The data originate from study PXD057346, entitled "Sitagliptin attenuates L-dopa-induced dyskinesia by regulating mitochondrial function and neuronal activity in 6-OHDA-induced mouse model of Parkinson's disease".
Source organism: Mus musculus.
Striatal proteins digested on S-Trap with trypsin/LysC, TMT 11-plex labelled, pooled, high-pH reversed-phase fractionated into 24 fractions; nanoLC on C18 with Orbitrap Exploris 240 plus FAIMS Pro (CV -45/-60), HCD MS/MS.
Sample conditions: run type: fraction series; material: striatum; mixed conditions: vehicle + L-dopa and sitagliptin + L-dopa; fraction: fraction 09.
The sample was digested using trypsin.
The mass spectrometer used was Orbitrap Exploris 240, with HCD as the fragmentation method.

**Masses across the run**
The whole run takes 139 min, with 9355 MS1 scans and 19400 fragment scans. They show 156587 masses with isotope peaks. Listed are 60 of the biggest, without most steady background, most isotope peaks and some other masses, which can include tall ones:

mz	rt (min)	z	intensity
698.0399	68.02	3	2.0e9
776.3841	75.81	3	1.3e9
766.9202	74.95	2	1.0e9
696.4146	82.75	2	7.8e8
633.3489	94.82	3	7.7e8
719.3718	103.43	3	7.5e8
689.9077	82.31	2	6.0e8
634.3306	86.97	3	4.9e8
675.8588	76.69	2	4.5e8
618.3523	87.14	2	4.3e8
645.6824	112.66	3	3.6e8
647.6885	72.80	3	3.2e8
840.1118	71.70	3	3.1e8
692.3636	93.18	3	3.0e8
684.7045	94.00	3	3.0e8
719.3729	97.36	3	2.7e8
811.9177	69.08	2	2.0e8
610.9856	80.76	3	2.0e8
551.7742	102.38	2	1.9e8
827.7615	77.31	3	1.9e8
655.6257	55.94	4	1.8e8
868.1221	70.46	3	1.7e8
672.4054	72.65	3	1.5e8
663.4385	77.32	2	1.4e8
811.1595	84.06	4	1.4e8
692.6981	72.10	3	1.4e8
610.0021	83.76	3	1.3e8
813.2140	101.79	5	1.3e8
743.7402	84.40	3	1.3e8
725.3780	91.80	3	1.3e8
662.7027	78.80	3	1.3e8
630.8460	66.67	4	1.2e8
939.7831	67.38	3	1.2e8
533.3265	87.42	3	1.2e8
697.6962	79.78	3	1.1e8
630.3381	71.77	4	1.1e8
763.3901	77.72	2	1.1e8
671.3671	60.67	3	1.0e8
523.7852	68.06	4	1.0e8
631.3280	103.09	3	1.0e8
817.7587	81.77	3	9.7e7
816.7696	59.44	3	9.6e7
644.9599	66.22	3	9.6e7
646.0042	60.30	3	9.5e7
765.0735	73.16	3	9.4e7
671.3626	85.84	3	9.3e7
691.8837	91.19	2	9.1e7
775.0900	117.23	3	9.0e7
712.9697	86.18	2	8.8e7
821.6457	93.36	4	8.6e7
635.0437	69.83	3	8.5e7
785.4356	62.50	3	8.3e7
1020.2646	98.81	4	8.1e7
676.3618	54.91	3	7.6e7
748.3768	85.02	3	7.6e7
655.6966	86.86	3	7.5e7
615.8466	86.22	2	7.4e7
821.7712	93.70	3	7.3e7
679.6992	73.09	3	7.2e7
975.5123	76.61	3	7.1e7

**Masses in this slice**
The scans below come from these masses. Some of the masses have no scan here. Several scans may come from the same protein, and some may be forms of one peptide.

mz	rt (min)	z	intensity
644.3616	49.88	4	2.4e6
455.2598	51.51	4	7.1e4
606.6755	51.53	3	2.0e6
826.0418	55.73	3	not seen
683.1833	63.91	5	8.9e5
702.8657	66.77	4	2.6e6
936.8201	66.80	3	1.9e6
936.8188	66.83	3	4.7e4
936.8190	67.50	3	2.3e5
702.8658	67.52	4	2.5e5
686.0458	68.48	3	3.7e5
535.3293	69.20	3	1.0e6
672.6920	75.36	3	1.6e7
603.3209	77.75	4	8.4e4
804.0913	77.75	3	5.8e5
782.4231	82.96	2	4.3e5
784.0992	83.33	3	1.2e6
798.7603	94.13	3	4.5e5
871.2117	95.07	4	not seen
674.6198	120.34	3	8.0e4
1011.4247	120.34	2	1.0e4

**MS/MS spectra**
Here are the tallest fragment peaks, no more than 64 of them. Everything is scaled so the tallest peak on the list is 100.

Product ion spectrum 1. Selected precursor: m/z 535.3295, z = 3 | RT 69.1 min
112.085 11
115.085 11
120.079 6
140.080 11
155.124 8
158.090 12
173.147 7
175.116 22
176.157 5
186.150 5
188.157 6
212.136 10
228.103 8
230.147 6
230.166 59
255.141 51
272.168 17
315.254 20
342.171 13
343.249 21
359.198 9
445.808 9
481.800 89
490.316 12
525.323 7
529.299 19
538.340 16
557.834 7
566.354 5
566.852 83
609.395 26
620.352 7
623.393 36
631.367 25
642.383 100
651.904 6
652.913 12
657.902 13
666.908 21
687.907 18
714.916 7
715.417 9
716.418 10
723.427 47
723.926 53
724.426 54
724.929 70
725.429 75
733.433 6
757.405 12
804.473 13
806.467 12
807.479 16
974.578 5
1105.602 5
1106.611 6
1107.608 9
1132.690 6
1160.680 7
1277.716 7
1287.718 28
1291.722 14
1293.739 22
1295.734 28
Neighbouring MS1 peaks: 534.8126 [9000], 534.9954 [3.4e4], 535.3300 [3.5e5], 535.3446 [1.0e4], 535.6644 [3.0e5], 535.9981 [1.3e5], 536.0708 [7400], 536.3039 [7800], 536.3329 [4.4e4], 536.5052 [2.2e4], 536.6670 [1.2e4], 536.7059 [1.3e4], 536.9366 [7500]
Top candidate: (tmt)-LFK(tmt)DIGLSPR
Certainty: 0.99
Protein: Disco-interacting protein 2 homolog B (Dip2b, Q3UH60)
Fragment matches: [(642.383, "y6"), (481.800, "b4(2+)"), (566.852, "b6(2+)"), (230.166, "intact tag"), (255.141, "y2-NH3"), (623.393, "b7(2+)"), (631.367, "y9(2+)"), (175.116, "y1"), (666.908, "b8(2+)"), (343.249, "b1"), (315.254, "a1"), (529.299, "y5"), (272.168, "y2"), (538.340, "b5(2+)"), (657.902, "b8-H2O(2+)"), (342.171, "y3-NH3"), (158.090, "y1-NH3"), (757.405, "y7"), (490.316, "b2"), (112.085, "Imm-R-NH3"), (359.198, "y3"), (620.352, "internal FK(tmt)D"), (557.834, "y8(2+)"), (733.433, "internal FK(tmt)DI"), (1132.690, "b6"), (120.079, "Imm-F")]

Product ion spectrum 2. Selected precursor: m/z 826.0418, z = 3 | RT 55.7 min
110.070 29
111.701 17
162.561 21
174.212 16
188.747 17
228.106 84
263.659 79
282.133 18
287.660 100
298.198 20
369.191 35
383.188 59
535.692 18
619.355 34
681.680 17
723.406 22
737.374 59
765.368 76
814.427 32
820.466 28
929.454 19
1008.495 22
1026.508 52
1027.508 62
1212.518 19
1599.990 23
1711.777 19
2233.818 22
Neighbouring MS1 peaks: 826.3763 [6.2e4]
Top candidate: unassigned

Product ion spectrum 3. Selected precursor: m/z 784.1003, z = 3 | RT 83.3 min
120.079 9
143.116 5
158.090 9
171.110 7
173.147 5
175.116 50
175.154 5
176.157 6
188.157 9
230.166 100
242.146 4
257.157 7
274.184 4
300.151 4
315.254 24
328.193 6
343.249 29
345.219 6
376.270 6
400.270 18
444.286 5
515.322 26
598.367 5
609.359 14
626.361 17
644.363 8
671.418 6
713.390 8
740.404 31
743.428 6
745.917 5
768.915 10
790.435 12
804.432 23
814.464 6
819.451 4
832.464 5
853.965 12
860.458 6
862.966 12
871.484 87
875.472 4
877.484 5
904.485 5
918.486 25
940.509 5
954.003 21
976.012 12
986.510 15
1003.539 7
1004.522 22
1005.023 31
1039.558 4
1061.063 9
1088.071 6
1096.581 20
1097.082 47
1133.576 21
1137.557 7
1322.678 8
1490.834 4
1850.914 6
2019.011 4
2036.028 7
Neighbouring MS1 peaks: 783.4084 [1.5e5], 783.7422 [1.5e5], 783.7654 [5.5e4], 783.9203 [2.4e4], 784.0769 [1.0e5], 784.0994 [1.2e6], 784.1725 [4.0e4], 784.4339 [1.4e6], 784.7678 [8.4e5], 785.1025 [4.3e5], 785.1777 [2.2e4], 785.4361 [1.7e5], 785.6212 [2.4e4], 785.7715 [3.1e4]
Top candidate: (tmt)-LGPESFK(tmt)FDGAVEAVAVR
Certainty: 0.99
Protein: Mannosyl-oligosaccharide 1,2-alpha-mannosidase IB (Man1a2, P39098)
Fragment matches: [(230.166, "intact tag"), (871.484, "y9"), (175.116, "y1"), (740.404, "b9(2+)"), (1005.023, "y17(2+) 13C"), (343.249, "b1"), (515.322, "y5"), (918.486, "b13(2+)"), (315.254, "a1"), (804.432, "b11(2+)"), (1004.522, "y17(2+)"), (954.003, "b14(2+)"), (1133.576, "y11"), (400.270, "b2"), (626.361, "b4"), (986.510, "y10"), (609.359, "b7(2+)"), (862.966, "y14(2+)"), (853.965, "b12(2+)"), (976.012, "y16(2+)"), (768.915, "b10(2+)"), (120.079, "Imm-F"), (158.090, "y1-NH3"), (644.363, "y6"), (713.390, "b5"), (1003.539, "b15(2+)"), (171.110, "internal AV"), (257.157, "y2-NH3"), (814.464, "y8"), (743.428, "y7"), (328.193, "y3-NH3"), (860.458, "b6"), (345.219, "y3"), (143.116, "internal AV-CO"), (444.286, "y4"), (745.917, "y12(2+)"), (832.464, "a6"), (598.367, "a4"), (300.151, "internal AVE"), (819.451, "y13(2+)"), (242.146, "internal AVA"), (274.184, "y2"), (1490.834, "y12")]

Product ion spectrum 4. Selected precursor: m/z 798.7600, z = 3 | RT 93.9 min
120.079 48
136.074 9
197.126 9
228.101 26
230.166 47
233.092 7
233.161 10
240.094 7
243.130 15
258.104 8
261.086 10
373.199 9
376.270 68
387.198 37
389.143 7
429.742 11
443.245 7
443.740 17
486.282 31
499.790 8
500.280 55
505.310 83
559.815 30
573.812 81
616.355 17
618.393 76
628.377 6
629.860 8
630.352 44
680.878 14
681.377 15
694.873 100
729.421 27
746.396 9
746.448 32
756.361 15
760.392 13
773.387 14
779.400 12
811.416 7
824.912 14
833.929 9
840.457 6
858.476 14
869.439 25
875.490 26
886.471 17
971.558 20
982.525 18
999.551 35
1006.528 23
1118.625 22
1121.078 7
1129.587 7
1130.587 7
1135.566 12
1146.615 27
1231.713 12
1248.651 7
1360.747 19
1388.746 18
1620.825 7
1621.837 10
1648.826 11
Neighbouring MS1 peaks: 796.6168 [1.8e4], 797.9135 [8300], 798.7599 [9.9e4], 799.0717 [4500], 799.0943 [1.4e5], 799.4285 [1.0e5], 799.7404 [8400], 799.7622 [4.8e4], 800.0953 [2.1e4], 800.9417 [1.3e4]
Top candidate: (tmt)-EREELLFLEMEQLEK(tmt)
Certainty: 0.95
Protein: Serine/threonine-protein phosphatase 4 regulatory subunit 4 (Ppp4r4, Q8C0Y0)
Fragment matches: [(694.873, "b9(2+)"), (505.310, "y2"), (573.812, "b7(2+)"), (618.393, "y3"), (376.270, "y1"), (500.280, "b6(2+)"), (120.079, "Imm-F"), (230.166, "intact tag"), (630.352, "b8(2+)"), (387.198, "b4(2+)"), (999.551, "b6"), (746.448, "y4"), (729.421, "y4-NH3"), (1146.615, "b7"), (875.490, "y5"), (869.439, "b5-NH3"), (1006.528, "y6"), (1118.625, "a7"), (971.558, "a6"), (1360.747, "a9"), (982.525, "b6-NH3"), (1388.746, "b9"), (886.471, "b5"), (616.355, "a3"), (443.740, "b5(2+)"), (756.361, "b4-NH3"), (243.130, "internal EL"), (773.387, "b4"), (858.476, "a5"), (824.912, "b11(2+)"), (760.392, "b10(2+)"), (1135.566, "y7"), (1648.826, "b11"), (261.086, "internal EM"), (1621.837, "a11 13C"), (746.396, "y10-NH3(2+)"), (258.104, "internal EQ"), (240.094, "internal EQ-H2O"), (233.092, "internal EM-CO"), (1248.651, "y8"), (1130.587, "b7-NH3 13C"), (1620.825, "a11"), (389.143, "internal MEQ"), (1129.587, "b7-NH3")]

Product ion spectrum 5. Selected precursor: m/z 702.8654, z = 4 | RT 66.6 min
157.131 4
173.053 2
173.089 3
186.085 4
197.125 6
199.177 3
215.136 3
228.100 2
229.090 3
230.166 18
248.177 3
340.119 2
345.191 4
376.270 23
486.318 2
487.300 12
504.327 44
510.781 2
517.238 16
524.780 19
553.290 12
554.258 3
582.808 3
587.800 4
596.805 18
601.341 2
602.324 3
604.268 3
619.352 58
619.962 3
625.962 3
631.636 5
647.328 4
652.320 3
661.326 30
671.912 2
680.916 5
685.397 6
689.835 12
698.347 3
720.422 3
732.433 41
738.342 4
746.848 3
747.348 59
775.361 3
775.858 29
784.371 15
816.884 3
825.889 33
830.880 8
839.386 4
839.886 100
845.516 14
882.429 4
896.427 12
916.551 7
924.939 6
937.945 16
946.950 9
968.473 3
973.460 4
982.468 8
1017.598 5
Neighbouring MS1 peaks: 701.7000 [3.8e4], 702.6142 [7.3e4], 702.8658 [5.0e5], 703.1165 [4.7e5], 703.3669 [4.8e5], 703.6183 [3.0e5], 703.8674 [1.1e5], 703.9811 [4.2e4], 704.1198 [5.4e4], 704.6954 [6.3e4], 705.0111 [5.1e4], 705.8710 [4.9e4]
Top candidate: (tmt)-DGN(deam)SSK(tmt)GSEGDGQITAILDQK(tmt)
Certainty: 0.98
Protein: Protein RUFY3 (Rufy3, Q9D394)
Fragment matches: [(839.886, "b13(2+)"), (747.348, "b11(2+)"), (619.352, "y3"), (504.327, "y2"), (732.433, "y4"), (661.326, "b9(2+)"), (775.858, "b12(2+)"), (376.270, "y1"), (524.780, "b6(2+)"), (230.166, "intact tag"), (596.805, "b8(2+)"), (937.945, "b15-H2O(2+)"), (517.238, "b3"), (845.516, "y5"), (896.427, "b14(2+)"), (689.835, "b10(2+)"), (553.290, "b7(2+)"), (487.300, "y2-NH3"), (946.950, "b15(2+)"), (982.468, "b16(2+)"), (830.880, "b13-H2O(2+)"), (916.551, "y6"), (197.125, "internal IT-H2O"), (1017.598, "y7"), (345.191, "b1"), (587.800, "b8-H2O(2+)"), (973.460, "b16-H2O(2+)"), (738.342, "b11-H2O(2+)"), (186.085, "internal GQ"), (604.268, "b4"), (173.089, "internal TA"), (602.324, "y3-NH3"), (215.136, "internal IT"), (652.320, "b9-H2O(2+)"), (173.053, "internal GN(deam)"), (486.318, "y2-H2O"), (601.341, "y3-H2O")]

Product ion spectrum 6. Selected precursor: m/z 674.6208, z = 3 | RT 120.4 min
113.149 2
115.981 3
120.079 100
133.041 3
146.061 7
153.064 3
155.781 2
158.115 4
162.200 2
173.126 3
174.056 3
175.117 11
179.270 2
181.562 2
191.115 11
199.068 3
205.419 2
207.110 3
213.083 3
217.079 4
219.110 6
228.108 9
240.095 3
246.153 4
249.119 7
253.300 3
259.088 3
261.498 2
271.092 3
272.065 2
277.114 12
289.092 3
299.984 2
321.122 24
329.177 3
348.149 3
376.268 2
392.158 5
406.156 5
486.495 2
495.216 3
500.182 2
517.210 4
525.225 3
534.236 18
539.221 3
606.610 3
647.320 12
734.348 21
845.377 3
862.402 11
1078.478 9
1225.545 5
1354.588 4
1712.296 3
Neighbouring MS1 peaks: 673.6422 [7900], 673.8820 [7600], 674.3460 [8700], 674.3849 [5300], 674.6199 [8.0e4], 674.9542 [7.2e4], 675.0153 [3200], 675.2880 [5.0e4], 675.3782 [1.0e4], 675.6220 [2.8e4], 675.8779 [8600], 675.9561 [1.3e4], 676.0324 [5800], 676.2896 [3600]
Top candidate: (ac)-MFAFEEFSEQSIC(cam)QAR
Certainty: 0.99
Protein: Ena/VASP-like protein (Evl, F8WJB9)
Fragment matches: [(120.079, "Imm-F"), (321.122, "b2"), (734.348, "y6"), (534.236, "y4"), (647.320, "y5"), (277.114, "internal FE"), (191.115, "internal FA-CO"), (862.402, "y7"), (175.117, "y1"), (1078.478, "y9"), (249.119, "internal FE-CO"), (146.061, "a1"), (219.110, "internal FA"), (406.156, "internal FEE"), (392.158, "b3"), (1225.545, "y10"), (517.210, "y4-NH3"), (217.079, "internal SE"), (1354.588, "y11"), (246.153, "y2"), (845.377, "y7-NH3"), (259.088, "internal EE"), (289.092, "internal C(cam)Q"), (133.041, "Imm-C(cam)"), (539.221, "b4"), (348.149, "internal AFE"), (199.068, "internal SE-H2O"), (329.177, "internal QSI"), (495.216, "internal FAFE"), (174.056, "b1")]

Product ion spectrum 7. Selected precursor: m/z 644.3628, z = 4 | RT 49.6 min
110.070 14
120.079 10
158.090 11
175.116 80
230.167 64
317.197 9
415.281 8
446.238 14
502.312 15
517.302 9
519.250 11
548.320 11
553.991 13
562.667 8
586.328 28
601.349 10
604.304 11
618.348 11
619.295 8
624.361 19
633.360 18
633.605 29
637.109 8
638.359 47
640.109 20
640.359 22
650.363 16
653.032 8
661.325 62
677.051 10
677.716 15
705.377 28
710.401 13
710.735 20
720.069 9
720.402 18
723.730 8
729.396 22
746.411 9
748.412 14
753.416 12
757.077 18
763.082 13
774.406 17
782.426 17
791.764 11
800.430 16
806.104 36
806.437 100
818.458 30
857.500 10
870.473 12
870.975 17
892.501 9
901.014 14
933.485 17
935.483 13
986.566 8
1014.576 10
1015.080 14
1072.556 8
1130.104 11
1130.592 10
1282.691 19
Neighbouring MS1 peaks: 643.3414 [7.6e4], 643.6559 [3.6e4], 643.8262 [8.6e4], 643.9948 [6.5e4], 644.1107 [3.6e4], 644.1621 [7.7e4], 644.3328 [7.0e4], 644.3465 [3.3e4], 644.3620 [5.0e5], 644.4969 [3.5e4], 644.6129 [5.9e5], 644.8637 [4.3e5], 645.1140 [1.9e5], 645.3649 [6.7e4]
Top candidate: (tmt)-SETGGLSGK(tmt)PLRDLSTQTIR
Certainty: 0.99
Protein: Dihydroorotate dehydrogenase (quinone), mitochondrial (Dhodh, O35435)
Fragment matches: [(175.116, "y1"), (230.167, "intact tag"), (661.325, "b5"), (638.359, "b9(2+)"), (818.458, "y7"), (705.377, "y6"), (586.328, "b13(3+)"), (729.396, "b17(3+)"), (640.359, "p-NH3(4+) 13C"), (640.109, "p-NH3(4+)"), (710.735, "y18(3+) 13C"), (1282.691, "y11-NH3"), (933.485, "y8"), (870.975, "b13-NH3(2+) 13C"), (774.406, "b6"), (650.363, "y11(2+)"), (502.312, "internal SGK(tmt)"), (1015.080, "y17(2+) 13C"), (901.014, "y14(2+)"), (446.238, "b2"), (763.082, "b18(3+)"), (710.401, "y18(3+)"), (870.473, "b13-NH3(2+)"), (753.416, "y19(3+)"), (604.304, "b4"), (618.348, "y5"), (158.090, "y1-NH3"), (1014.576, "y17(2+)"), (857.500, "y13(2+)"), (317.197, "b1"), (517.302, "y4"), (892.501, "y14-NH3(2+)"), (746.411, "a6"), (415.281, "internal GK(tmt)"), (653.032, "b15(3+)"), (1072.556, "y9-NH3")]

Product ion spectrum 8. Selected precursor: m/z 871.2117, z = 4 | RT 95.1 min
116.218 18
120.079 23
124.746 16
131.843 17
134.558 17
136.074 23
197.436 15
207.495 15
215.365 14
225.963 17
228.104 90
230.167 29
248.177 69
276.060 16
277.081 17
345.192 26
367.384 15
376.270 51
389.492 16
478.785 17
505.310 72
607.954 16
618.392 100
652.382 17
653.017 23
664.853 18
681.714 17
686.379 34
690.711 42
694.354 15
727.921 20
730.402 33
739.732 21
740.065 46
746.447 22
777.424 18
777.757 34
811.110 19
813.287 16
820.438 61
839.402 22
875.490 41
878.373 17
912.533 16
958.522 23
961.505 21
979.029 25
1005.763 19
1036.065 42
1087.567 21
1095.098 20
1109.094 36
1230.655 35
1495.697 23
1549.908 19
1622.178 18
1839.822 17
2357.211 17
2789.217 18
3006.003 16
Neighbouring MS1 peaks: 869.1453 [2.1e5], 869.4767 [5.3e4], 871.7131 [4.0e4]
Top candidate: (tmt)-DLLDQEK(tmt)EREELLFLEM(ox)EQLEK(tmt) selected as M+1
Certainty: 0.95
Protein: Serine/threonine-protein phosphatase 4 regulatory subunit 4 (Ppp4r4, Q8C0Y0)
Fragment matches: [(618.392, "y3"), (505.310, "y2"), (820.438, "b16(3+)"), (376.270, "y1"), (740.065, "b14(3+) 13C"), (690.711, "b13(3+)"), (875.490, "y5"), (1109.094, "b14(2+)"), (686.379, "b4"), (777.757, "b15(3+) 13C"), (230.167, "intact tag"), (345.192, "b1"), (979.029, "b12(2+)"), (653.017, "b12(3+)"), (958.522, "y6-CH4SO"), (120.079, "Imm-F"), (746.447, "y4"), (739.732, "b14(3+)"), (1087.567, "y7-CH4SO"), (777.424, "b15(3+)")]

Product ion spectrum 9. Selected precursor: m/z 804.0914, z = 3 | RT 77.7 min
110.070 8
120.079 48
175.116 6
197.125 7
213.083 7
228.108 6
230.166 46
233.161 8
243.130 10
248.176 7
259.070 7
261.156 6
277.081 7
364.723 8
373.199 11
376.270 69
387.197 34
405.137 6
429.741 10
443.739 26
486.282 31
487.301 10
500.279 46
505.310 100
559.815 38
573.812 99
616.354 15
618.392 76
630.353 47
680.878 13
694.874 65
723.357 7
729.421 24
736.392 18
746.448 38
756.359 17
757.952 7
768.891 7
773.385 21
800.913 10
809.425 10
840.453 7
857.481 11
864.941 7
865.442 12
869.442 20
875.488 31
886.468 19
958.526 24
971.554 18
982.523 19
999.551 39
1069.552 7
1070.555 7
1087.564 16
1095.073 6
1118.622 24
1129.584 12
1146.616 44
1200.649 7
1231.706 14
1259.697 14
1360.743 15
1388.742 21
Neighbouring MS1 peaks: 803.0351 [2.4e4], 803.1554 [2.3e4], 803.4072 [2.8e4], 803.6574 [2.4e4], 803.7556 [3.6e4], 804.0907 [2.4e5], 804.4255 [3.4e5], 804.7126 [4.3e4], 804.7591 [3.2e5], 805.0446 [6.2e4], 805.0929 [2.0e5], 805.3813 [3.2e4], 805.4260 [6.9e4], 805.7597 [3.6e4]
Against scan 4, the neutral mass is about 15.99 Da heavier. Recurring here: that scan's b8(2+), b9, b9(2+), y1, y2, y3, y4 and y5.
Top candidate: (tmt)-EREELLFLEM(ox)EQLEK(tmt)
Certainty: 0.98
Protein: Serine/threonine-protein phosphatase 4 regulatory subunit 4 (Ppp4r4, Q8C0Y0)
Fragment matches: [(505.310, "y2"), (573.812, "b7(2+)"), (618.392, "y3"), (376.270, "y1"), (694.874, "b9(2+)"), (120.079, "Imm-F"), (630.353, "b8(2+)"), (230.166, "intact tag"), (500.279, "b6(2+)"), (1146.616, "b7"), (999.551, "b6"), (746.448, "y4"), (387.197, "b4(2+)"), (875.488, "y5"), (443.739, "b5(2+)"), (958.526, "y6-CH4SO"), (1118.622, "a7"), (729.421, "y4-NH3"), (1388.742, "b9"), (773.385, "b4"), (869.442, "b5-NH3"), (982.523, "b6-NH3"), (886.468, "b5"), (971.554, "a6"), (756.359, "b4-NH3"), (1087.564, "y7-CH4SO"), (616.354, "a3"), (1360.743, "a9"), (1259.697, "b8"), (1231.706, "a8"), (1129.584, "b7-NH3"), (857.481, "y5-H2O"), (487.301, "y2-H2O"), (243.130, "internal EL"), (233.161, "internal LF-CO"), (364.723, "y4-H2O(2+)"), (259.070, "internal EM(ox)-H2O"), (277.081, "internal EM(ox)"), (1200.649, "y8-CH4SO"), (261.156, "internal LF"), (405.137, "internal M(ox)EQ")]

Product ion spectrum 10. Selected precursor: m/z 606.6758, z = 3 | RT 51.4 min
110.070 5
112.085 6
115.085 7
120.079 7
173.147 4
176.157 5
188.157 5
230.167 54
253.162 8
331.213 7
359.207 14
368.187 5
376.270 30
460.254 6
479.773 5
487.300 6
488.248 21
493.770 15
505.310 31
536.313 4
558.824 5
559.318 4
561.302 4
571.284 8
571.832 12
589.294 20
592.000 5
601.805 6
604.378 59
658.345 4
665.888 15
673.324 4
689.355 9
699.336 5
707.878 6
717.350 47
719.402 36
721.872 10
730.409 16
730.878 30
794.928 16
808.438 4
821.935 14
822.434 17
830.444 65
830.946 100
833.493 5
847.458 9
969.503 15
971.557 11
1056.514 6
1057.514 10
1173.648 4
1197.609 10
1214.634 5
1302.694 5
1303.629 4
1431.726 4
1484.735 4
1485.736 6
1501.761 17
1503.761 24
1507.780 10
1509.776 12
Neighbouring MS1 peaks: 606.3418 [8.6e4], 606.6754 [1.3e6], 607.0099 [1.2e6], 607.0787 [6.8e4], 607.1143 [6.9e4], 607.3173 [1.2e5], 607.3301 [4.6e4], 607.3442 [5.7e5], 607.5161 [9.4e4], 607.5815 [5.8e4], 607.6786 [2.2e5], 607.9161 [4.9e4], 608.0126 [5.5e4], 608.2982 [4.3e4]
Top candidate: (tmt)-EETQLRLDVEK(tmt)
Certainty: 0.99
Protein: Protein RUFY3 (Rufy3, Q9D394)
Fragment matches: [(604.378, "y3"), (230.167, "intact tag"), (717.350, "b4"), (719.402, "y4"), (505.310, "y2"), (376.270, "y1"), (488.248, "b2"), (589.294, "b3"), (730.409, "y10(2+)"), (969.503, "b6-NH3"), (493.770, "b6(2+)"), (665.888, "y9(2+)"), (359.207, "b1"), (971.557, "y6-NH3"), (721.872, "b10(2+)"), (1197.609, "b8-NH3"), (689.355, "a4"), (571.284, "b3-H2O"), (253.162, "y2(2+)"), (331.213, "a1"), (460.254, "a2"), (112.085, "Imm-R-NH3"), (487.300, "y2-H2O"), (699.336, "b4-H2O"), (1214.634, "b8"), (561.302, "a3")]

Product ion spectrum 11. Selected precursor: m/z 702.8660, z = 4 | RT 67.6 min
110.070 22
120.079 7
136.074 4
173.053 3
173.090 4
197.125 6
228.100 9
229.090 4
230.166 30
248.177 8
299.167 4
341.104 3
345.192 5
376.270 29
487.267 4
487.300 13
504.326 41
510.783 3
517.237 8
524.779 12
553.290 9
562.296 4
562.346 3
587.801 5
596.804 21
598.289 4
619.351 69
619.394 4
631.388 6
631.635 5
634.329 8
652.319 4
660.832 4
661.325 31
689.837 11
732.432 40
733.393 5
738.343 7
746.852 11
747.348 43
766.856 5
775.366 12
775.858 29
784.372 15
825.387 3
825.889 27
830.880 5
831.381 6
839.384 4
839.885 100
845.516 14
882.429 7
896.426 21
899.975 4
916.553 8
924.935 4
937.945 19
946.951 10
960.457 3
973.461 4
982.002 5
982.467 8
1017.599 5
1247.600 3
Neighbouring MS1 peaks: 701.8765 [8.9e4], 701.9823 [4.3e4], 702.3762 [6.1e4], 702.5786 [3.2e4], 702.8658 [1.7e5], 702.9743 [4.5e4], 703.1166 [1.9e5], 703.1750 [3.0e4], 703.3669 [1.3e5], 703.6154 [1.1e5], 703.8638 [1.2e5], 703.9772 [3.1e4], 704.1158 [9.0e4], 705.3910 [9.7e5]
Same precursor as scan 5. The peaks in common include that scan's b16(2+), y1, y2, y3, y4, y5, y6 and y7.
Top candidate: (tmt)-DGN(deam)SSK(tmt)GSEGDGQITAILDQK(tmt)
Certainty: 0.95
Protein: Protein RUFY3 (Rufy3, Q9D394)
Fragment matches: [(839.885, "b13(2+)"), (619.351, "y3"), (747.348, "b11(2+)"), (504.326, "y2"), (732.432, "y4"), (661.325, "b9(2+)"), (230.166, "intact tag"), (775.858, "b12(2+)"), (376.270, "y1"), (896.426, "b14(2+)"), (596.804, "b8(2+)"), (937.945, "b15-H2O(2+)"), (845.516, "y5"), (487.300, "y2-NH3"), (524.779, "b6(2+)"), (689.837, "b10(2+)"), (946.951, "b15(2+)"), (553.290, "b7(2+)"), (916.553, "y6"), (517.237, "b3"), (982.467, "b16(2+)"), (738.343, "b11-H2O(2+)"), (831.381, "b13-NH3(2+)"), (830.880, "b13-H2O(2+)"), (1017.599, "y7"), (766.856, "b12-H2O(2+)"), (587.801, "b8-H2O(2+)"), (345.192, "b1"), (973.461, "b16-H2O(2+)"), (299.167, "internal GQI"), (173.090, "internal TA"), (652.319, "b9-H2O(2+)"), (173.053, "internal GN(deam)")]

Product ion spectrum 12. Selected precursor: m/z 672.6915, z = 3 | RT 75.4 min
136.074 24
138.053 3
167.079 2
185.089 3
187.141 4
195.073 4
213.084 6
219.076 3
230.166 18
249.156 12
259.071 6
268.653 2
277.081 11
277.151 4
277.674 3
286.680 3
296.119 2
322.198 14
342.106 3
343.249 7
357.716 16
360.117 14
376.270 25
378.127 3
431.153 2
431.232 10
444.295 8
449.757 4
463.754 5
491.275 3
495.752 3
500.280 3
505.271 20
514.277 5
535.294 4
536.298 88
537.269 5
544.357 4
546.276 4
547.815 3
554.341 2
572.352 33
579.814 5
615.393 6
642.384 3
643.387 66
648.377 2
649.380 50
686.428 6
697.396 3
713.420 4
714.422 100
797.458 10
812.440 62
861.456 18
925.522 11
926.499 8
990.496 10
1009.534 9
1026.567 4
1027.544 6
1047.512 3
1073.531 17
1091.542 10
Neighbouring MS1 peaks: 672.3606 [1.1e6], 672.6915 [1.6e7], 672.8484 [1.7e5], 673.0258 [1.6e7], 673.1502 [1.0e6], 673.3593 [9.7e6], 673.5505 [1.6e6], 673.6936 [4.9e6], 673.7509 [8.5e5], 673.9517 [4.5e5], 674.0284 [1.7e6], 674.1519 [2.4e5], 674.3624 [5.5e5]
Top candidate: (tmt)-ITQAAM(ox)ETIYLC(cam)K(tmt)
Certainty: 0.99
Protein: Protein RUFY3 (Rufy3, Q9D394)
Fragment matches: [(714.422, "b5"), (536.298, "y2"), (643.387, "b4"), (812.440, "y4"), (649.380, "y3"), (572.352, "b3"), (376.270, "y1"), (136.074, "Imm-Y"), (505.271, "y6-NH3(2+)"), (861.456, "b6"), (230.166, "intact tag"), (1073.531, "b8-H2O"), (360.117, "internal M(ox)ET-H2O"), (249.156, "internal IY-CO"), (277.081, "internal M(ox)E"), (925.522, "y5"), (990.496, "b7"), (1091.542, "b8"), (797.458, "b6-CH4SO"), (1009.534, "y6-NH3"), (444.295, "b2"), (926.499, "b7-CH4SO"), (343.249, "b1"), (1027.544, "b8-CH4SO"), (615.393, "a4"), (686.428, "a5"), (259.071, "internal M(ox)E-H2O"), (1026.567, "y6"), (277.151, "internal IY"), (544.357, "a3"), (219.076, "internal AM(ox)"), (697.396, "b5-NH3"), (491.275, "internal TIYL"), (378.127, "internal M(ox)ET"), (268.653, "y2(2+)"), (554.341, "b3-H2O")]

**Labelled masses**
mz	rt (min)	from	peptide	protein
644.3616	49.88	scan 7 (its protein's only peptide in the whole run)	(tmt)-SETGGLSGK(tmt)PLRDLSTQTIR	Dhodh (rests on one peptide)
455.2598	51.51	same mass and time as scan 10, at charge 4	(tmt)-EETQLRLDVEK(tmt)	Rufy3
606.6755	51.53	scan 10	(tmt)-EETQLRLDVEK(tmt)	Rufy3
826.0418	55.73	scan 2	not assigned	-
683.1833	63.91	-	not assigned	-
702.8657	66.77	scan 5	(tmt)-DGN(deam)SSK(tmt)GSEGDGQITAILDQK(tmt)	Rufy3
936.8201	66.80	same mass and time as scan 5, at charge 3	(tmt)-DGN(deam)SSK(tmt)GSEGDGQITAILDQK(tmt)	Rufy3
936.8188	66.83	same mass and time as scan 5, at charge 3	(tmt)-DGN(deam)SSK(tmt)GSEGDGQITAILDQK(tmt)	Rufy3
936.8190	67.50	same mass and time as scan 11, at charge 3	(tmt)-DGN(deam)SSK(tmt)GSEGDGQITAILDQK(tmt)	Rufy3
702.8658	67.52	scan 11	(tmt)-DGN(deam)SSK(tmt)GSEGDGQITAILDQK(tmt)	Rufy3
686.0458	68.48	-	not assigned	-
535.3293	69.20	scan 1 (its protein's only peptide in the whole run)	(tmt)-LFK(tmt)DIGLSPR	Dip2b (rests on one peptide)
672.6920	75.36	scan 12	(tmt)-ITQAAM(ox)ETIYLC(cam)K(tmt)	Rufy3
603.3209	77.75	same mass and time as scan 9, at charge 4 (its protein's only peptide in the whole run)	(tmt)-EREELLFLEM(ox)EQLEK(tmt)	Ppp4r4 (rests on one peptide)
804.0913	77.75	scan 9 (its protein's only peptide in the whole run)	(tmt)-EREELLFLEM(ox)EQLEK(tmt)	Ppp4r4 (rests on one peptide)
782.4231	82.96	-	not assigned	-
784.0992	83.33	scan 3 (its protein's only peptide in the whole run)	(tmt)-LGPESFK(tmt)FDGAVEAVAVR	Man1a2 (rests on one peptide)
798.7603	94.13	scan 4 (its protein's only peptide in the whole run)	(tmt)-EREELLFLEMEQLEK(tmt)	Ppp4r4 (rests on one peptide)
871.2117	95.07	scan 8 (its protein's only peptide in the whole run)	(tmt)-DLLDQEK(tmt)EREELLFLEM(ox)EQLEK(tmt) selected as M+1	Ppp4r4 (rests on one peptide)
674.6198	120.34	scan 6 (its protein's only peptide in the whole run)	(ac)-MFAFEEFSEQSIC(cam)QAR	Evl (rests on one peptide)
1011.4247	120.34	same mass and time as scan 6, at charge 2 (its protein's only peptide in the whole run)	(ac)-MFAFEEFSEQSIC(cam)QAR	Evl (rests on one peptide)

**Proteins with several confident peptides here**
- Scans 4, 8 and 9: 2 peptides of Serine/threonine-protein phosphatase 4 regulatory subunit 4 (Ppp4r4, Q8C0Y0). These scans cover residues 695-716 of its 875 residues.
- Scans 5, 10, 11 and 12: 3 peptides of Protein RUFY3 (Rufy3, Q9D394). These scans cover residues 18-30, 244-264 and 351-361 of its 469 residues.